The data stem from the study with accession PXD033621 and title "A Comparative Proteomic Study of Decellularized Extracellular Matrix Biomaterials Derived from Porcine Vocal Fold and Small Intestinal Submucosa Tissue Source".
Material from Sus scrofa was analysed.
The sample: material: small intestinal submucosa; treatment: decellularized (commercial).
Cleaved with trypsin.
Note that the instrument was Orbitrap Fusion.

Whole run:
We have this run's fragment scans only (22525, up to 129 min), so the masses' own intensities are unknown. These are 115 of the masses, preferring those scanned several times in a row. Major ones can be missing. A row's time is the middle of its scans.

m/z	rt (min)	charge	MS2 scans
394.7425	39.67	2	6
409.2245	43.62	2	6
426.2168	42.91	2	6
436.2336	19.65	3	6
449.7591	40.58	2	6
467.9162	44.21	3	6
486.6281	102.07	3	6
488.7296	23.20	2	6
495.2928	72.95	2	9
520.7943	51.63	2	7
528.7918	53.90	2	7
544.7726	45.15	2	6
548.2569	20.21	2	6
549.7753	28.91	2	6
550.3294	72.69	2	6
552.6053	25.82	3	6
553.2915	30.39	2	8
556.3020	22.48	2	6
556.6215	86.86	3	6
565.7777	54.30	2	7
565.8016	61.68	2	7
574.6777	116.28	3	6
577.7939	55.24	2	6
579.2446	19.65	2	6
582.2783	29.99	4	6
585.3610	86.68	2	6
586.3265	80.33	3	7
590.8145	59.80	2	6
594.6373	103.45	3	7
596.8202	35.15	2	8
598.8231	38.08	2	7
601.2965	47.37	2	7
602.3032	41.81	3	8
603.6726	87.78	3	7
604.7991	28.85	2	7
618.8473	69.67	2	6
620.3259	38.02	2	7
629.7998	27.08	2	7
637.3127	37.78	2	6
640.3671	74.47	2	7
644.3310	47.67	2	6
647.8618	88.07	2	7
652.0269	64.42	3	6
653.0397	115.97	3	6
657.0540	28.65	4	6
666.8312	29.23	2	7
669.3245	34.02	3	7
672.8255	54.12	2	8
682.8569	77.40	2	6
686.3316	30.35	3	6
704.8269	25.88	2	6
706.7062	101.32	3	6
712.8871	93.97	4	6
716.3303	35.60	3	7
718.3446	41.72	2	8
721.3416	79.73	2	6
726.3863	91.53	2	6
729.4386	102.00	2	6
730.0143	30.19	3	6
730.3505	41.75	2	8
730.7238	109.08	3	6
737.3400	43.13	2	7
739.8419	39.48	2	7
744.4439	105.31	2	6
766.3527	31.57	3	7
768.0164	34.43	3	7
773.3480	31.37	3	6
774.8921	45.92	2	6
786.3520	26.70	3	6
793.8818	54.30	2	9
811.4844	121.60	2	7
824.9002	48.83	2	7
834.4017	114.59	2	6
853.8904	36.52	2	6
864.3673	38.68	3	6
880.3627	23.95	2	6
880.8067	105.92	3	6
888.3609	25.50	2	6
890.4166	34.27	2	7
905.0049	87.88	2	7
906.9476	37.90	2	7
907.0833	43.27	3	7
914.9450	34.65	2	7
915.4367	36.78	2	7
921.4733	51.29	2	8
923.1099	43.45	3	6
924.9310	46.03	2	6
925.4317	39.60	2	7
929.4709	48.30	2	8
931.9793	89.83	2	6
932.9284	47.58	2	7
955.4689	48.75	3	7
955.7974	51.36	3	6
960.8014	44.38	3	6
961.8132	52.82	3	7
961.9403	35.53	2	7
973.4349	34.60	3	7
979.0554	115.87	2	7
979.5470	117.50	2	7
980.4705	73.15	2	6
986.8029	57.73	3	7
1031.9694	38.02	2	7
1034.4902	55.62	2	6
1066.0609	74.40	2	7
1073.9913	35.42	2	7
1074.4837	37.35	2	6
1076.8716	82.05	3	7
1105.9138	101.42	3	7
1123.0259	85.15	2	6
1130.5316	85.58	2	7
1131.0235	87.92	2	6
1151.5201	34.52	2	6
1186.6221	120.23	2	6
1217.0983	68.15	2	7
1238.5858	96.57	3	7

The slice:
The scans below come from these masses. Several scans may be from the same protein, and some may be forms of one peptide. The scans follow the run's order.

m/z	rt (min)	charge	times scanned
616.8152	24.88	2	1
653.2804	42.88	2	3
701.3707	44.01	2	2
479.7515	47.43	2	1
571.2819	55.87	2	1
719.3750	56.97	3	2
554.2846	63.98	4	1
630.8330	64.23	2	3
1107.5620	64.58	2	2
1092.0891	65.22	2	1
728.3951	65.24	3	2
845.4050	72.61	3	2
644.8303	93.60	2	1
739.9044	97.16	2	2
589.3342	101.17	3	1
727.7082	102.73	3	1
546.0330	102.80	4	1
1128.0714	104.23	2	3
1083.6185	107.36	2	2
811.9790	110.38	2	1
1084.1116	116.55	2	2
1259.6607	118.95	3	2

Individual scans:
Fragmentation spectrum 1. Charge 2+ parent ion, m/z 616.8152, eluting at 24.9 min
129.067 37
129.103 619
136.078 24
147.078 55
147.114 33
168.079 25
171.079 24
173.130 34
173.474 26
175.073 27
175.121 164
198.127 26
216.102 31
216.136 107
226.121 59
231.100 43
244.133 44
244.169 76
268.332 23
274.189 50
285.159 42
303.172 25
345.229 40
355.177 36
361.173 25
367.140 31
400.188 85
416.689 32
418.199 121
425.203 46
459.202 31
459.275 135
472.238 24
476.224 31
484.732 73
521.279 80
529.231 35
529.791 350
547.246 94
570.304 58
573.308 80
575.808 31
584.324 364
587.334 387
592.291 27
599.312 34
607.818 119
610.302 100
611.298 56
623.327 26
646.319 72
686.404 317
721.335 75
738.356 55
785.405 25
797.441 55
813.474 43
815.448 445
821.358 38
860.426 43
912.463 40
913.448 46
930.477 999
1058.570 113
First choice: SSKDEVQNAVR
Reliability: 99%
Not ruled out: none close
What each peak is:
147.078,a2
175.073,b2
175.121,y1
198.127,int SK-18
216.136,int SK
244.133,int KD
274.189,y2
285.159,b3-18
303.172,b3
345.229,y3
400.188,b4-18
418.199,b4
459.275,y4
521.279,y9-17^2
529.231,b5-18
529.791,y9^2
547.246,b5
570.304,y5-17
573.308,y10^2
587.334,y5
607.818,prec-18^2
646.319,b6
686.404,y6
797.441,y7-18
815.448,y7
912.463,y8-18
913.448,y8-17
930.477,y8
1058.570,y9

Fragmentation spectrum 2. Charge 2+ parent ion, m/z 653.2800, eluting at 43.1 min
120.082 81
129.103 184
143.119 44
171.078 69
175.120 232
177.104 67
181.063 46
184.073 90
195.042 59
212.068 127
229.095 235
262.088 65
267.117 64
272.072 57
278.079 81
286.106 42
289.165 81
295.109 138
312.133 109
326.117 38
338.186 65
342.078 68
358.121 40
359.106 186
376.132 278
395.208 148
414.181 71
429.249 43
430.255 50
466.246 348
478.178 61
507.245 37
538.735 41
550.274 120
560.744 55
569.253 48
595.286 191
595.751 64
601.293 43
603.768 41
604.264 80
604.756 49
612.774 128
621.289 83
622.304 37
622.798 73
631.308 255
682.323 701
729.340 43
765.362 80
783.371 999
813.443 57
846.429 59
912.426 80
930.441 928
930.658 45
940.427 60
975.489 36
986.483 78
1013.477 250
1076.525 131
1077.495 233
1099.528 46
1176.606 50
First choice: NNM(ox)FTSEAGYR
Reliability: 99%
Not ruled out: none close
What each peak is:
120.082,imm(F)
175.120,y1
212.068,b2-17
229.095,b2
262.088,int NM(ox)
312.133,b3-64
338.186,y2
358.121,b3-18
359.106,b3-17
376.132,b3
395.208,y3
466.246,y4
595.286,y5
621.289,prec-64^2
682.323,y6
765.362,y7-18
783.371,y7
912.426,y8-18
930.441,y8
1013.477,y9-64

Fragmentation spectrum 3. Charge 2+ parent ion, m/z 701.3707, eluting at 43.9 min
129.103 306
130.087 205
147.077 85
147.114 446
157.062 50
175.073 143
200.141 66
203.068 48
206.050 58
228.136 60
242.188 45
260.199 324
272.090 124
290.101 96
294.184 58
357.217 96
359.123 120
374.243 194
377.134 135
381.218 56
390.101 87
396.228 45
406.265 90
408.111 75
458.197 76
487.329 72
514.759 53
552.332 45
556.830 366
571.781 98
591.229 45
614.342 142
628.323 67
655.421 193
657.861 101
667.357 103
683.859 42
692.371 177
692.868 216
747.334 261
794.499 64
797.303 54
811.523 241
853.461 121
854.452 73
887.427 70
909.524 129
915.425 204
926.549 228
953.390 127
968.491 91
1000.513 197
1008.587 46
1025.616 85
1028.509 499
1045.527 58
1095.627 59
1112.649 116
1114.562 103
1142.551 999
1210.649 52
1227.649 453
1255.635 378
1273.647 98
First choice: SSDSVDRPALNLK
Reliability: 99%
Not ruled out: none close
What each peak is:
129.103,y1-18
130.087,y1-17
147.077,a2
147.114,y1
157.062,b2-18
175.073,b2
200.141,int LN-28
203.068,int SD
228.136,int LN
242.188,y2-18
260.199,y2
272.090,b3-18
290.101,b3
357.217,y3-17
359.123,b4-18
374.243,y3
377.134,b4
396.228,int PALN
406.265,y7^2
458.197,b5-18
487.329,y4
514.759,b10^2
556.830,y10^2
571.781,b11^2
591.229,b6
614.342,y11^2
628.323,b12^2
655.421,y6
657.861,y12^2
692.371,prec-18^2
692.868,prec-17^2
747.334,b7
794.499,y7-17
811.523,y7
887.427,a9
909.524,y8-17
915.425,b9
926.549,y8
1000.513,a10
1008.587,y9-17
1025.616,y9
1028.509,b10
1095.627,y10-17
1112.649,y10
1114.562,a11
1142.551,b11
1210.649,y11-17
1227.649,a12
1255.635,b12

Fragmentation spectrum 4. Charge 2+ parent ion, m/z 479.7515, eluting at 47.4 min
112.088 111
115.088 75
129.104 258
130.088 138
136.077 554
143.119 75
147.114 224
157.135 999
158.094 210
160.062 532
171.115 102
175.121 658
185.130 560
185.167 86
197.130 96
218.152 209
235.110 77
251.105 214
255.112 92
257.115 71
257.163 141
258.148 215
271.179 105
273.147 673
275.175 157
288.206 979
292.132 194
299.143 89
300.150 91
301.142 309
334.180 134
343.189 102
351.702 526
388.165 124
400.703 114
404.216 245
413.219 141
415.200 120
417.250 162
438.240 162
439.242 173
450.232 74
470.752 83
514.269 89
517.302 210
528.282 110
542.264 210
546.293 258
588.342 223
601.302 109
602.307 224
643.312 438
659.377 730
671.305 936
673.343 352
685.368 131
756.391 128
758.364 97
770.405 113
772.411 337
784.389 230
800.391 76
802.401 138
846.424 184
First choice: (fo)-LDREELR
Reliability: 90%
Not ruled out: none close
What each peak is:
112.088,imm(R-17)
158.094,y1-17
175.121,y1
257.115,b2
271.179,y2-17
288.206,y2
343.189,y5-17^2
351.702,y5^2
400.703,y6-17^2
413.219,b3
415.200,int REE
417.250,y3
470.752,prec-18^2
514.269,a4
528.282,y4-18
542.264,b4
546.293,y4
643.312,a5
671.305,b5
685.368,y5-17
756.391,a6
784.389,b6
800.391,y6-17

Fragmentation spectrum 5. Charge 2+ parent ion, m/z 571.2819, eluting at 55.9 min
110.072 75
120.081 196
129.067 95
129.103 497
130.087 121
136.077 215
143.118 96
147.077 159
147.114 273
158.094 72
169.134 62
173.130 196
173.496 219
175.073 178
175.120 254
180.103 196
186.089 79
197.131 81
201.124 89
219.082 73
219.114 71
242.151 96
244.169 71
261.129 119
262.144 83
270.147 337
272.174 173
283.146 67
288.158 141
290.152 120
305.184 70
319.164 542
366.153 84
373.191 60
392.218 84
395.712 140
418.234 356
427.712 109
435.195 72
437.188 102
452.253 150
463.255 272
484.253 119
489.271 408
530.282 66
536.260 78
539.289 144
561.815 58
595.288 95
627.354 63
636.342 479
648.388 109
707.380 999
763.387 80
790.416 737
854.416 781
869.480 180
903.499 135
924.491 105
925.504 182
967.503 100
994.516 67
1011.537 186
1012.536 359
First choice: SSIM(ox)AFAVGN(deam)K
Reliability: 99%
Not ruled out: none close
What each peak is:
120.081,imm(F)
129.103,y1-18
130.087,y1-17
147.077,a2
147.114,y1
173.130,int SI-28
175.073,b2
201.124,int SI
219.082,int M(ox)A
219.114,int AF
261.129,int IM(ox)
262.144,y2
270.147,b3-18
288.158,b3
290.152,int AFA
319.164,y3
366.153,int M(ox)AF
395.712,y8-64^2
418.234,y4
427.712,y8^2
435.195,b4
437.188,int M(ox)AFA
452.253,y9-64^2
484.253,y9^2
489.271,y5
539.289,prec-64^2
636.342,y6
707.380,y7
790.416,y8-64
854.416,y8
903.499,y9-64
967.503,y9

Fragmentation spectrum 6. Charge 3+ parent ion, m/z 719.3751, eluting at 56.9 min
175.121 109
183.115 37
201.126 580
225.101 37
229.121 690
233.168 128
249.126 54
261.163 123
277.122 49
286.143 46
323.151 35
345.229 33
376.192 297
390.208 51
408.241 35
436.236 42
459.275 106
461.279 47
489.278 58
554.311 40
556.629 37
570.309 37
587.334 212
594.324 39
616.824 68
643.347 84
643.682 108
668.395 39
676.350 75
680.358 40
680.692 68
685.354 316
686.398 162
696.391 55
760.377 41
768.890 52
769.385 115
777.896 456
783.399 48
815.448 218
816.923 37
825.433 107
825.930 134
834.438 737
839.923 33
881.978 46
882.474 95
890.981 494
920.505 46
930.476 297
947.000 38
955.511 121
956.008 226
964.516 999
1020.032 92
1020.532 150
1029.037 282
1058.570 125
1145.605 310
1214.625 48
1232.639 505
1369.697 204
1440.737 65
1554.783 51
Compared with scan 1, the neutral mass is about 923.49 Da heavier. Recurring here: that scan's y1, y3, y4, y5, y6, y7, y8 and y9.
First choice: VEFLLNAHSSKDEVQNAVR
Reliability: 99%
Not ruled out: none close
What each peak is:
175.121,y1
201.126,a2
225.101,int HS
229.121,b2
233.168,int FL-28
249.126,int EF-28
261.163,int FL
277.122,int EF
323.151,int NAH
345.229,y3
376.192,b3
390.208,int EFL
436.236,int LNAH
459.275,y4
461.279,a4
489.278,b4
570.309,y5-17
587.334,y5
594.324,y16^3
616.824,y11^2
643.347,y17^3
643.682,y17^3+i
676.350,y12-18^2
685.354,y12^2
686.398,y6
768.890,y14-18^2
769.385,y14-17^2
777.896,y14^2
815.448,y7
825.433,y15-18^2
825.930,y15-17^2
834.438,y15^2
881.978,y16-18^2
882.474,y16-17^2
890.981,y16^2
930.476,y8
955.511,y17-18^2
956.008,y17-17^2
964.516,y17^2
1020.032,y18-18^2
1020.532,y18-17^2
1029.037,y18^2
1058.570,y9
1145.605,y10
1214.625,y11-18
1232.639,y11
1369.697,y12
1440.737,y13
1554.783,y14

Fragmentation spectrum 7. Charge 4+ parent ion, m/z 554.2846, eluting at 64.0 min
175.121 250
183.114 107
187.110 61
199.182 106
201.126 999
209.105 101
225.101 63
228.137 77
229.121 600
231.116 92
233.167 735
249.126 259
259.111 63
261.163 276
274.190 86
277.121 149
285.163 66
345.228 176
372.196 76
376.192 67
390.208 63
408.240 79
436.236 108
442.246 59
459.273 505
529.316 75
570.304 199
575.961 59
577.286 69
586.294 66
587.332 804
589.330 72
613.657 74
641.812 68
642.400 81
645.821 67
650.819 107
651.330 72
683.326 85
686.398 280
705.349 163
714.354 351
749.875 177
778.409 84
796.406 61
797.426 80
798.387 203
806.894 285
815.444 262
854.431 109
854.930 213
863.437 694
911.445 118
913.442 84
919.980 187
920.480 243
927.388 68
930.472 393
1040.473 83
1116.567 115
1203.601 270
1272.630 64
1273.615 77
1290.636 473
Against scan 6, this peptide measures about 58.01 Da heavier. Shared peaks include scan 6's b3, y1, y3, y4, y5, y6, y7 and y8. Moved by the same mass, divided by the ion's charge: scan 6's y9 to 1116.567, y10 to 1203.601, y11 to 1290.636, y11^2 to 645.821, y12^2 to 714.354.
First choice: VEFLLNAHSSK(cm)DEVQNAVR
Reliability: 75%
Not ruled out: none close
What each peak is:
175.121,y1
201.126,a2
209.105,int AH
225.101,int HS
228.137,int LN
229.121,b2
233.167,int FL-28
249.126,int EF-28
259.111,int EF-18
261.163,int FL
274.190,y2
277.121,int EF
345.228,y3
372.196,int EFL-18
376.192,b3
390.208,int EFL
436.236,int LNAH
442.246,y4-17
459.273,y4
570.304,y5-17
575.961,y15^3
587.332,y5
613.657,y16^3
645.821,y11^2
686.398,y6
705.349,y12-18^2
714.354,y12^2
749.875,y13^2
798.387,y14-17^2
806.894,y14^2
815.444,y7
854.431,y15-18^2
854.930,y15-17^2
863.437,y15^2
913.442,y8-17
919.980,y16^2
920.480,y16^2+i
930.472,y8
1116.567,y9
1203.601,y10
1272.630,y11-18
1273.615,y11-17
1290.636,y11

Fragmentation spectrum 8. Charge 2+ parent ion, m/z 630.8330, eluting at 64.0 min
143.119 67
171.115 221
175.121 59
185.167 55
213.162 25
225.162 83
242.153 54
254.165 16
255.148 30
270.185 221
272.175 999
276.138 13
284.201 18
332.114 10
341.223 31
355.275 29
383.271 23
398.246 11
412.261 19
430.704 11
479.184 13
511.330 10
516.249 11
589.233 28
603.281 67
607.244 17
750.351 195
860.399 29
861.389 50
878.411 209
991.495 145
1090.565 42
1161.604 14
First choice: VAVIQFSEDPR
Reliability: 99%
Not ruled out: none close
What each peak is:
143.119,a2
171.115,b2
175.121,y1
185.167,int VI-28
213.162,int VI
242.153,int IQ
254.165,y2-18
255.148,y2-17
270.185,b3
272.175,y2
276.138,int QF
284.201,int AVI
332.114,int SED
341.223,int VIQ
355.275,a4
383.271,b4
412.261,int AVIQ
430.704,y7-18^2
479.184,int FSED
511.330,b5
516.249,y4
603.281,y5
750.351,y6
860.399,y7-18
861.389,y7-17
878.411,y7
991.495,y8
1090.565,y9
1161.604,y10

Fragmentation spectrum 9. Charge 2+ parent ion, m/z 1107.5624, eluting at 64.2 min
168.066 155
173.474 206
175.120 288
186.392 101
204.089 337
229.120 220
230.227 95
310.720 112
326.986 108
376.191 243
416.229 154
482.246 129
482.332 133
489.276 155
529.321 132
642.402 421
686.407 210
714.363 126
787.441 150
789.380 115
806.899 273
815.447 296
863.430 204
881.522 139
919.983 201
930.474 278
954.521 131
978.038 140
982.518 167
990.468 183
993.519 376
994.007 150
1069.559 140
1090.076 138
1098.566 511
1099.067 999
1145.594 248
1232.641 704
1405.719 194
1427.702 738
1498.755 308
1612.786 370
First choice: no peptide assigned

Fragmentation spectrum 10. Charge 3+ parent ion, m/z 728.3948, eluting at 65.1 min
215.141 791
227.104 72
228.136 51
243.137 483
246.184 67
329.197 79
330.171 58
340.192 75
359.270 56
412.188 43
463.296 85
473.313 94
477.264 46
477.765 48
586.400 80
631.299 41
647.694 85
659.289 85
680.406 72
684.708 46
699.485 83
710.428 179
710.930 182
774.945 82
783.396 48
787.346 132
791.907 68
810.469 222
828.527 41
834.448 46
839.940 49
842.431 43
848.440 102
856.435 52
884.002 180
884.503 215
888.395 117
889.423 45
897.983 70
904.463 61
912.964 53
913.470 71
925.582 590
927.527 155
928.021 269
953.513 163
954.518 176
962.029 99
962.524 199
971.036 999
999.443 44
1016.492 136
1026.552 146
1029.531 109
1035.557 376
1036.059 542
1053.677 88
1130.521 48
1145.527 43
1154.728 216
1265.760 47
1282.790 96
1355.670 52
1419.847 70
First choice: IESSFAEHQTKPEILNLVK
Reliability: 99%
Not ruled out: none close
What each peak is:
215.141,a2
227.104,int PE
228.136,int LN
243.137,b2
246.184,y2
330.171,b3
340.192,int PEI
359.270,y3
463.296,y8^2
473.313,y4
586.400,y5
647.694,y17^3
680.406,int PEILNL
699.485,y6
710.428,y12^2
710.930,y12^2+i
774.945,y13^2
810.469,y14^2
828.527,y7
884.002,y15^2
884.503,y15^2+i
904.463,b16-17^2
912.964,b16^2
913.470,b16^2+i
925.582,y8
927.527,y16^2
928.021,y16^2+i
962.029,y17-18^2
962.524,y17-17^2
971.036,y17^2
1026.552,y18-18^2
1035.557,y18^2
1036.059,y18^2+i
1053.677,y9
1130.521,b10
1154.728,y10
1265.760,y11-17
1282.790,y11
1355.670,b12
1419.847,y12

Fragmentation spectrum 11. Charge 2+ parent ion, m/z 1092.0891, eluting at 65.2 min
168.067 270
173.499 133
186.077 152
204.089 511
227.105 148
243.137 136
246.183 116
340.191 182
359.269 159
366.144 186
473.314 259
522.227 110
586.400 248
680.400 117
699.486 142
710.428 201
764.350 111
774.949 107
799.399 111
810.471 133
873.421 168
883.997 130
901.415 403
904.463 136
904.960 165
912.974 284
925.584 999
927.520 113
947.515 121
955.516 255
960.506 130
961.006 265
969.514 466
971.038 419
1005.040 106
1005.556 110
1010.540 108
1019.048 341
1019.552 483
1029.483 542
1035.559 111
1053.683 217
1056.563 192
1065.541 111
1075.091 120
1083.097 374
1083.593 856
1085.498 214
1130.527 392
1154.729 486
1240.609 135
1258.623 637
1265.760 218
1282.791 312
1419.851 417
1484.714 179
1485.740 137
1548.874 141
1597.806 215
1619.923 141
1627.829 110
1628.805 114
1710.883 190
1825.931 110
The same neutral mass as scan 10, at another charge and at about the same time. Recurring here: that scan's y12, y12^2, y13^2, y14^2, y15^2, y16^2, y17^2 and y18^2.
First choice: IESSFAEHQTKPEILNLVK
Reliability: 99%
Not ruled out: none close
What each peak is:
227.105,int PE
243.137,b2
246.183,y2
340.191,int PEI
359.269,y3
473.314,y4
586.400,y5
699.486,y6
710.428,y12^2
764.350,b7
774.949,y13^2
799.399,b14^2
810.471,y14^2
873.421,a8
883.997,y15^2
901.415,b8
904.463,b16-17^2
904.960,b16-17^2+i
912.974,b16^2
925.584,y8
927.520,y16^2
960.506,b17-18^2
961.006,b17-17^2
969.514,b17^2
971.038,y17^2
1010.540,b18-17^2
1019.048,b18^2
1019.552,b18^2+i
1029.483,b9
1035.559,y18^2
1053.683,y9
1083.097,prec-18^2
1083.593,prec-17^2
1130.527,b10
1154.729,y10
1240.609,b11-18
1258.623,b11
1265.760,y11-17
1282.791,y11
1419.851,y12
1484.714,b13
1597.806,b14
1619.923,y14
1710.883,b15

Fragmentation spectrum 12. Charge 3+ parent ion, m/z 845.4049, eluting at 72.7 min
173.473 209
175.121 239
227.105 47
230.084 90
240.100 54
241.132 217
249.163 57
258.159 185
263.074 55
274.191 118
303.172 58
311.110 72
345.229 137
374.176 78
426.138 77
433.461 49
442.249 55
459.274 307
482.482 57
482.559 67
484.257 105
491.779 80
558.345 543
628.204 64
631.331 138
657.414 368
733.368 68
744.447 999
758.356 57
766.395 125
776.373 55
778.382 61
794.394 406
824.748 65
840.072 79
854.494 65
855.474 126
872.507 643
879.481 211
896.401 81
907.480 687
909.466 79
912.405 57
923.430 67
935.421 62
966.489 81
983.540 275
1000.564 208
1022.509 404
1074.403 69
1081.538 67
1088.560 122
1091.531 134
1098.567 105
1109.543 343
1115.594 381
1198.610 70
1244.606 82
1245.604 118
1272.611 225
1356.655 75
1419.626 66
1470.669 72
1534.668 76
First choice: TRPEFYLN(deam)SYM(ox)DQQSVVNAVR
Reliability: 99%
Not ruled out: none close
What each peak is:
175.121,y1
227.105,int PE
241.132,b2-17
258.159,b2
263.074,int M(ox)D
274.191,y2
311.110,int YM(ox)
345.229,y3
374.176,int PEF
426.138,int YM(ox)D
442.249,y4-17
459.274,y4
484.257,b4
491.779,y9-18^2
558.345,y5
631.331,b5
657.414,y6
744.447,y7
766.395,a6
776.373,b6-18
794.394,b6
854.494,y8-18
855.474,y8-17
872.507,y8
879.481,a7
907.480,b7
983.540,y9-17
1000.564,y9
1022.509,b8
1091.531,b9-18
1098.567,y10-17
1109.543,b9
1115.594,y10
1244.606,y11-18
1245.604,y11-17
1272.611,b10
1470.669,b12-64
1534.668,b12

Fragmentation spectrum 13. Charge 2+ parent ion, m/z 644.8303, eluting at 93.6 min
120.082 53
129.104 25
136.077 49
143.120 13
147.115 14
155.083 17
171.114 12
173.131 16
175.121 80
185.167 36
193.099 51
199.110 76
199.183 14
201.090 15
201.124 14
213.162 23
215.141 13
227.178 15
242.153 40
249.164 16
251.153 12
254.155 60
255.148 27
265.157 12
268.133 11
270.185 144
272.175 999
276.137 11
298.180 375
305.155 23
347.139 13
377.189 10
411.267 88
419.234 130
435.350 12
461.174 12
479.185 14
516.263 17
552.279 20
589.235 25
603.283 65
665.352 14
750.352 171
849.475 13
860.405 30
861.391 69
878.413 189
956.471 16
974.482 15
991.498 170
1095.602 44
Compared with scan 8, this peptide measures about 27.99 Da heavier. Shared peaks include that scan's y1, y2, y5, y6, y7 and y8. Moved by the same mass: that scan's b2 to 199.110, b3 to 298.180, b4 to 411.267.
First choice: (fo)-VAVIQFSEDPR
Reliability: 90%
Not ruled out: none close
What each peak is:
120.082,imm(F)
171.114,a2
175.121,y1
185.167,int VI-28
199.110,b2
213.162,int VI
242.153,int IQ
255.148,y2-17
270.185,a3
272.175,y2
276.137,int QF
298.180,b3
411.267,b4
479.185,int FSED
603.283,y5
750.352,y6
860.405,y7-18
861.391,y7-17
878.413,y7
991.498,y8

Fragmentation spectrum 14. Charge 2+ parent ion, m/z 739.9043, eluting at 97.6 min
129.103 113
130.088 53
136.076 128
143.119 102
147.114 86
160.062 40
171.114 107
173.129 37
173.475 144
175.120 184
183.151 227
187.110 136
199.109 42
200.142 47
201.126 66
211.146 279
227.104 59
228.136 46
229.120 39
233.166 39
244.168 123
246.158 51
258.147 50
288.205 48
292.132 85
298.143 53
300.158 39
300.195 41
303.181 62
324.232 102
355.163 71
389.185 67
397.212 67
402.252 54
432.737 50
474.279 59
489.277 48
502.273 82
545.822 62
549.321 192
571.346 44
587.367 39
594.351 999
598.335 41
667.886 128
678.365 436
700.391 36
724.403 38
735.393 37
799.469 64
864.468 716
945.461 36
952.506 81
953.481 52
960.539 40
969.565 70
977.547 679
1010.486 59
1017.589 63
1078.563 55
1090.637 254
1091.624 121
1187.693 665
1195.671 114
First choice: SGFPLLK(cm)EFVQR
Reliability: 75%
Not ruled out: none close
What each peak is:
175.120,y1
183.151,int PL-28
200.142,int VQ-28
211.146,int PL
228.136,int VQ
292.132,b3
300.195,int LK(cm)
303.181,y2
324.232,int PLL
389.185,b4
402.252,y3
432.737,y6^2
474.279,a5
489.277,y7^2
502.273,b5
545.822,y8^2
549.321,y4
594.351,y9^2
667.886,y10^2
678.365,y5
864.468,y6
977.547,y7
1090.637,y8
1187.693,y9

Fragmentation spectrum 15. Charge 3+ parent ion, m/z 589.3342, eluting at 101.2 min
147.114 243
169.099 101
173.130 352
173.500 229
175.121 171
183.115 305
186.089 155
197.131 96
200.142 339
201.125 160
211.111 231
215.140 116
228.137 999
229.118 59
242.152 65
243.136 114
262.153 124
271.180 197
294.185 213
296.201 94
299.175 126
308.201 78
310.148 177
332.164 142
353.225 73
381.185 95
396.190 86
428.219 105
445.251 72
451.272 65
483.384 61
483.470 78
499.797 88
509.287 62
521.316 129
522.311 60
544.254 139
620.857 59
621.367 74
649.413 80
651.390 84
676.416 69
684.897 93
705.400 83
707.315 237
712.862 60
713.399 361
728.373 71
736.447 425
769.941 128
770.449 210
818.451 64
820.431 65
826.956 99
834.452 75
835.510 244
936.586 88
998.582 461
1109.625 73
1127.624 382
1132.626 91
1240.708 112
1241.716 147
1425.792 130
First choice: INIGGALEYVSKNIFK
Reliability: 99%
Not ruled out: none close
What each peak is:
147.114,y1
186.089,int GGA
200.142,a2
211.111,b2-17
215.140,int LE-28
228.137,b2
242.152,int GAL
243.136,int LE
294.185,y2
299.175,int IGGA
499.797,y8^2
521.316,y4
620.857,y10^2
649.413,y5
684.897,y12^2
713.399,y13^2
736.447,y6
769.941,y14^2
770.449,y14^2+i
818.451,y15-17^2
826.956,y15^2
835.510,y7
998.582,y8
1109.625,y9-18
1127.624,y9
1240.708,y10
1241.716,y10+i
1425.792,y13

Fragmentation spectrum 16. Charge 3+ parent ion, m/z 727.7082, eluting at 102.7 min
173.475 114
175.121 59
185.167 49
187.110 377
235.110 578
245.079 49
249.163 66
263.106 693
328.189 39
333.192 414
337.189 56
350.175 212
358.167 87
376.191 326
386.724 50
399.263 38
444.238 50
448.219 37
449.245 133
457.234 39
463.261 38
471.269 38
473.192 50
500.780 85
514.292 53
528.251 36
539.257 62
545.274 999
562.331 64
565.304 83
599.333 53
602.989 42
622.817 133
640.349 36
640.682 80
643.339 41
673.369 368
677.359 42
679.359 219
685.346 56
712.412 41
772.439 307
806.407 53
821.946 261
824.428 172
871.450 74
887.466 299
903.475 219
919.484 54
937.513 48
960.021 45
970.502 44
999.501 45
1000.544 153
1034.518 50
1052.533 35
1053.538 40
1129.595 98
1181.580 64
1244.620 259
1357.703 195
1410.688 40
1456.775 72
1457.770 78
First choice: DFLYK(cm)VIDELDVKPDGTR
Reliability: 75%
Not ruled out: none close
What each peak is:
175.121,y1
235.110,a2
245.079,int DE
263.106,b2
328.189,int VID
333.192,y3
337.189,y6^2
350.175,int YK(cm)
358.167,int IDE
376.191,b3
386.724,y7^2
399.263,int K(cm)VI
444.238,y8^2
448.219,y4
449.245,int YK(cm)V
457.234,int VIDE
463.261,int LYK(cm)
473.192,int DELD
500.780,y9^2
514.292,int K(cm)VID
528.251,y5-17
539.257,b4
545.274,y5
562.331,int LYK(cm)V
565.304,y10^2
622.817,y11^2
640.349,y16^3
640.682,y16^3+i
673.369,y6
679.359,y12^2
772.439,y7
821.946,y14^2
824.428,b6
887.466,y8
903.475,y15^2
937.513,b7
960.021,y16^2
1000.544,y9
1052.533,b8
1053.538,b8+i
1129.595,y10
1181.580,b9
1244.620,y11
1357.703,y12
1456.775,y13
1457.770,y13+i

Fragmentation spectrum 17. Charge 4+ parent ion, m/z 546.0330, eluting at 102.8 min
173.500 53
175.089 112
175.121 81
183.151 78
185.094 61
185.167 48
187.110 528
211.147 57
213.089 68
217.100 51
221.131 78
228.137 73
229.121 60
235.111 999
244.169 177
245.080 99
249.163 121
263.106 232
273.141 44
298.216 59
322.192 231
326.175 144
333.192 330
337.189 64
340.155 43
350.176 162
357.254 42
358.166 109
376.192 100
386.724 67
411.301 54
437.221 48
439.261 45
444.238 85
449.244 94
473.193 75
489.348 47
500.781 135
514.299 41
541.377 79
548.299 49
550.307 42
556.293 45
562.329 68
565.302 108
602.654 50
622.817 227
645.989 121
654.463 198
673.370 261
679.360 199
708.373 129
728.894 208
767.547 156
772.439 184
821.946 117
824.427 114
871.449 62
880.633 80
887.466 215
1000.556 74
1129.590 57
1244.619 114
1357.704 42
First choice: DFLYK(cm)VIDELDVKPDGTR
Reliability: 75%
Not ruled out: none close
What each peak is:
175.121,y1
185.094,int PD-28
213.089,int PD
229.121,int ID
235.111,a2
245.080,int DE
263.106,b2
273.141,y5^2
333.192,y3
337.189,y6^2
340.155,int IDE-18
350.176,int YK(cm)
358.166,int IDE
376.192,b3
386.724,y7^2
444.238,y8^2
449.244,int YK(cm)V
473.193,int DELD
500.781,y9^2
548.299,y14^3
556.293,y10-18^2
562.329,int LYK(cm)V
565.302,y10^2
602.654,y15^3
622.817,y11^2
673.370,y6
679.360,y12^2
728.894,y13^2
772.439,y7
821.946,y14^2
824.427,b6
887.466,y8
1000.556,y9
1129.590,y10
1244.619,y11
1357.704,y12

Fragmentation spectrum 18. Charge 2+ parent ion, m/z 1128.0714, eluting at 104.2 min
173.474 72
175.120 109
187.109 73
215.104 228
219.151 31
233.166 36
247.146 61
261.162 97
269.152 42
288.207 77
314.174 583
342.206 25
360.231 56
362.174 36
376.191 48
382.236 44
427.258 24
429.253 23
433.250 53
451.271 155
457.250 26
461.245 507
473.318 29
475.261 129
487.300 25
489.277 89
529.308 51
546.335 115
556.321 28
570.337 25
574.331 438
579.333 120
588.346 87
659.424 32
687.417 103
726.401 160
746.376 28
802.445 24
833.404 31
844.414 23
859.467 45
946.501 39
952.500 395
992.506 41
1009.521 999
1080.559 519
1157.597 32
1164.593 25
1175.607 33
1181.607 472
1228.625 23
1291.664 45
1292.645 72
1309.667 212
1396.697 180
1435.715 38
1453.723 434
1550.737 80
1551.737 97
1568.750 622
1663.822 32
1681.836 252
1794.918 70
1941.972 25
First choice: DVVFLIDGSQTAGPEFQYIR
Reliability: 99%
Not ruled out: none close
What each peak is:
175.120,y1
187.109,a2
215.104,b2
219.151,int VF-28
233.166,int FL-28
247.146,int VF
261.162,int FL
288.207,y2
314.174,b3
342.206,int LID
360.231,int VFL
433.250,a4
451.271,y3
461.245,b4
473.318,int VFLI
489.277,int FLID
546.335,a5
556.321,b5-18
574.331,b5
579.333,y4
659.424,a6
687.417,b6
726.401,y5
802.445,b7
859.467,b8
946.501,b9
952.500,y7
1009.521,y8
1080.559,y9
1157.597,b11-18
1175.607,b11
1181.607,y10
1228.625,b12-18
1291.664,y11-18
1292.645,y11-17
1309.667,y11
1396.697,y12
1435.715,y13-18
1453.723,y13
1550.737,y14-18
1551.737,y14-17
1568.750,y14
1663.822,y15-18
1681.836,y15
1794.918,y16

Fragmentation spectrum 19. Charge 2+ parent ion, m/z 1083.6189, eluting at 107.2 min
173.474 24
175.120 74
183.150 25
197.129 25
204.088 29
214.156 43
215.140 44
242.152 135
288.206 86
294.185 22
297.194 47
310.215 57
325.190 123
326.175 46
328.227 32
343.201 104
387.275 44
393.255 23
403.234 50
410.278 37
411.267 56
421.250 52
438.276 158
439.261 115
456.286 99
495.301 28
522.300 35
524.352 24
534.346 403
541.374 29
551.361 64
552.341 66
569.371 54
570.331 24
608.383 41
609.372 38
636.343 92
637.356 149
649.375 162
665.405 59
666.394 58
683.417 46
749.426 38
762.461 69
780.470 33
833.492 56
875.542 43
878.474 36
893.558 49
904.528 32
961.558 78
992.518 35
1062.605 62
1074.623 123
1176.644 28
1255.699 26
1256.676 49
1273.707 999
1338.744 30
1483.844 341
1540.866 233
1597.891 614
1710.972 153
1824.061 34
First choice: QLTLLGGPIPNTGAALDFVLR
Reliability: 99%
Not ruled out: none close
What each peak is:
175.120,y1
197.129,int LT-18
214.156,a2
215.140,int LT
242.152,b2
288.206,y2
310.215,int LTL-18
325.190,b3-18
326.175,b3-17
328.227,int LTL
343.201,b3
387.275,y3
438.276,b4-18
439.261,b4-17
456.286,b4
534.346,y4
541.374,a5
551.361,b5-18
552.341,b5-17
569.371,b5
608.383,b6-18
609.372,b6-17
637.356,y12^2
649.375,y5
665.405,b7-18
666.394,b7-17
683.417,b7
762.461,y6
780.470,b8
833.492,y7
875.542,b9-18
893.558,b9
904.528,y8
961.558,y9
1062.605,y10
1074.623,prec-18^2
1176.644,y11
1255.699,y12-18
1256.676,y12-17
1273.707,y12
1483.844,y14
1540.866,y15
1597.891,y16
1710.972,y17
1824.061,y18

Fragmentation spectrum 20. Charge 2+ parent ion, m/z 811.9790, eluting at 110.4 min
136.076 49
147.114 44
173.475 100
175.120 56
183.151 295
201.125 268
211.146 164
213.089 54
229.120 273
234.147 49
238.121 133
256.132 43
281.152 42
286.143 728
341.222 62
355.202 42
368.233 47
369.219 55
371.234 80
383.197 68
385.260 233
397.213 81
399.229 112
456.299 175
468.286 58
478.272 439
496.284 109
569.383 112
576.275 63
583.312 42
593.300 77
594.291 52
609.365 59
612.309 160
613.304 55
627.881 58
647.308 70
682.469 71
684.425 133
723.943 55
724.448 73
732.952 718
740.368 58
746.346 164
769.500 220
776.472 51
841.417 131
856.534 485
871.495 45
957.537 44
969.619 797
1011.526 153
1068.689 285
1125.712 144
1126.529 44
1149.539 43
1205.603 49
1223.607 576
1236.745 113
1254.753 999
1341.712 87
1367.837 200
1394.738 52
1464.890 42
First choice: ASPLQ(deam)GVLSSLLAPLR
Reliability: 99%
Not ruled out: none close
What each peak is:
175.120,y1
183.151,int PL-28
201.125,int LS
211.146,int PL
238.121,b3-18
256.132,b3
286.143,int Q(deam)GV
341.222,a4
368.233,y3-17
369.219,b4
385.260,y3
397.213,int PLQ(deam)G
399.229,int LQ(deam)GV
456.299,y4
496.284,int PLQ(deam)GV
569.383,y5
609.365,int PLQ(deam)GVL
627.881,y12^2
682.469,y6
684.425,y13^2
723.943,y14-18^2
724.448,y14-18^2+i
732.952,y14^2
769.500,y7
776.472,y15^2
856.534,y8
969.619,y9
1068.689,y10
1125.712,y11
1236.745,y12-18
1254.753,y12
1367.837,y13
1464.890,y14

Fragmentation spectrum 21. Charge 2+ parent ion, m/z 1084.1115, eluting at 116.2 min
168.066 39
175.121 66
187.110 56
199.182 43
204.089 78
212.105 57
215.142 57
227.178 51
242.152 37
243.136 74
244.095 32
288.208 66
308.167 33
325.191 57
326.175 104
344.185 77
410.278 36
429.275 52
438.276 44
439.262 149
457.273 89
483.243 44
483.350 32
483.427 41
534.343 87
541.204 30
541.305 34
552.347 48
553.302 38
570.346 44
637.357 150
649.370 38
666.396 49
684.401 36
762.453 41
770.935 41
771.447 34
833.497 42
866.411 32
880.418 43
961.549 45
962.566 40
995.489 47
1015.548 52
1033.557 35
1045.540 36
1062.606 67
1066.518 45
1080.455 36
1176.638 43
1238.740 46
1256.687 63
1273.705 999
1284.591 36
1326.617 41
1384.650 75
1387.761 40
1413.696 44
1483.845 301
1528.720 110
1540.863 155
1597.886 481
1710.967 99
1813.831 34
Compared with scan 19, this peptide measures about 0.99 Da heavier. The peaks in common include that scan's y10, y11, y12, y12^2, y14, y15, y16 and y17. Moved by the same mass: scan 19's b2 to 243.136, b3 to 344.185, b4 to 457.273, b5 to 570.346, b7 to 684.401.
First choice: Q(deam)LTLLGGPIPNTGAALDFVLR
Reliability: 99%
Not ruled out: none close
What each peak is:
175.121,y1
199.182,int LL-28
212.105,int PN
215.142,a2
227.178,int LL
243.136,b2
288.208,y2
325.191,int IPN
326.175,b3-18
344.185,b3
429.275,a4
439.262,b4-18
457.273,b4
534.343,y4
552.347,b5-18
570.346,b5
637.357,y12^2
649.370,y5
666.396,b7-18
684.401,b7
762.453,y6
770.935,y15^2
833.497,y7
961.549,y9
1062.606,y10
1176.638,y11
1256.687,y12-17
1273.705,y12
1387.761,b15-18
1483.845,y14
1540.863,y15
1597.886,y16
1710.967,y17

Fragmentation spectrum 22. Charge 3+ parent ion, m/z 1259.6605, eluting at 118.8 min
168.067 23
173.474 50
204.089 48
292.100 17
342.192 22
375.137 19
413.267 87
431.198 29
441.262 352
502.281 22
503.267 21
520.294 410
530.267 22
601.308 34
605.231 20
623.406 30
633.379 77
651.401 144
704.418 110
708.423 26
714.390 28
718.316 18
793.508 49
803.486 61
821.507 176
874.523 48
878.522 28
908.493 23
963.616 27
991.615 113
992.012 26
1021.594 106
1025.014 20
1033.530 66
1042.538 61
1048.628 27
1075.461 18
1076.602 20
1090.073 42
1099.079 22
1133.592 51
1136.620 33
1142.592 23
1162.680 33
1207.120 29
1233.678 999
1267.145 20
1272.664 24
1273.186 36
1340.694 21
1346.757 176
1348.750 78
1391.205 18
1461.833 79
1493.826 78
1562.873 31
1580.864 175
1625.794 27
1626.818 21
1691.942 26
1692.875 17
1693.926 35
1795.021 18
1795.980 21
First choice: RGGAVPIGIGIGNADITEM(diox)QTISFIPDFAVAIPTFR
Reliability: 85%
Not ruled out: none close
What each peak is:
292.100,int M(diox)Q
342.192,b4
413.267,a5
431.198,int PDFA
441.262,b5
502.281,y4-18
503.267,y4-17
520.294,y4
530.267,int PDFAV
601.308,int PDFAVA
623.406,a7
633.379,y5
651.401,b7
704.418,y6
708.423,b8
793.508,a9
803.486,y7
821.507,b9
874.523,y8
878.522,b10
963.616,a11
991.615,b11
992.012,b20^2
1021.594,y9
1033.530,b21-18^2
1042.538,b21^2
1048.628,b12
1090.073,b22-18^2
1099.079,b22^2
1133.592,b23-18^2
1136.620,y10
1142.592,b23^2
1162.680,b13
1207.120,b24-18^2
1233.678,y11
1272.664,b25^2
1346.757,y12
1348.750,b15
1461.833,b16
1493.826,y13
1562.873,b17
1580.864,y14

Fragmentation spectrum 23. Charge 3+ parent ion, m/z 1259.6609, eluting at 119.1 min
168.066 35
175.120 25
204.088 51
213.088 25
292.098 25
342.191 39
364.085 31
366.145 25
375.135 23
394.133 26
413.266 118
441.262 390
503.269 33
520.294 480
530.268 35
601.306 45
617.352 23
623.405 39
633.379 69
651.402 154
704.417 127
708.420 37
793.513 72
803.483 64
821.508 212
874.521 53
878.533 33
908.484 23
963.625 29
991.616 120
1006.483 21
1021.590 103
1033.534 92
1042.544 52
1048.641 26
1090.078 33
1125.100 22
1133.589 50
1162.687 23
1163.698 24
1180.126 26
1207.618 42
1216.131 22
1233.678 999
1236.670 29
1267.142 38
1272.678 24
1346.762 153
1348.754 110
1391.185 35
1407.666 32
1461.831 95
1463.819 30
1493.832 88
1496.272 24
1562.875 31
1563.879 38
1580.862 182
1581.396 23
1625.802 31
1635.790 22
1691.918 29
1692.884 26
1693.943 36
First choice: no confident match

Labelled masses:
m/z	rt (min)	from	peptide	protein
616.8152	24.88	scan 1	SSKDEVQNAVR	COL6A3
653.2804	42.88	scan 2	NNM(ox)FTSEAGYR	COL6A3
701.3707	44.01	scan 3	SSDSVDRPALNLK	COL6A3
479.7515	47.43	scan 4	(fo)-LDREELR	COL6A3
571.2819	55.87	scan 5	SSIM(ox)AFAVGN(deam)K	COL6A3
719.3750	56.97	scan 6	VEFLLNAHSSKDEVQNAVR	COL6A3
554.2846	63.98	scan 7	VEFLLNAHSSK(cm)DEVQNAVR (uncertain)	COL6A3, if the peptide is right
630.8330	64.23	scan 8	VAVIQFSEDPR	COL6A3
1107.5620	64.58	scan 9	not assigned	-
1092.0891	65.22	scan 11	IESSFAEHQTKPEILNLVK	COL6A3
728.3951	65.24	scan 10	IESSFAEHQTKPEILNLVK	COL6A3
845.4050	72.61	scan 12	TRPEFYLN(deam)SYM(ox)DQQSVVNAVR	COL6A3
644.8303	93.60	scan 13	(fo)-VAVIQFSEDPR	COL6A3
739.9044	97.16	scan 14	SGFPLLK(cm)EFVQR (uncertain)	COL6A3, if the peptide is right
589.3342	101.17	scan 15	INIGGALEYVSKNIFK	COL6A3
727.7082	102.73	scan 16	DFLYK(cm)VIDELDVKPDGTR (uncertain)	COL6A3, if the peptide is right
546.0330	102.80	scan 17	DFLYK(cm)VIDELDVKPDGTR (uncertain)	COL6A3, if the peptide is right
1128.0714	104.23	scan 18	DVVFLIDGSQTAGPEFQYIR	COL6A3
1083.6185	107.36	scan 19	QLTLLGGPIPNTGAALDFVLR	COL6A3
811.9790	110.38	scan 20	ASPLQ(deam)GVLSSLLAPLR	COL6A3
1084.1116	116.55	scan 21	Q(deam)LTLLGGPIPNTGAALDFVLR	COL6A3
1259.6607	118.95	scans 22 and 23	RGGAVPIGIGIGNADITEM(diox)QTISFIPDFAVAIPTFR	COL6A3

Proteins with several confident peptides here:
- Scans 1, 2, 3, 4, 5, 6, 8, 10, 11, 12, 13, 15, 18, 19, 20, 21 and 22: 14 peptides of Collagen alpha-3(VI) chain (COL6A3, A0A8D1N6W3). These scans cover residues 327-337, 368-378, 403-418, 679-697, 745-757, 869-910, 950-985, 1001-1007, 1026-1045, 1064-1093 and 1103-1118 of its 2917 residues. Scans 7, 14, 16 and 17 may belong here too.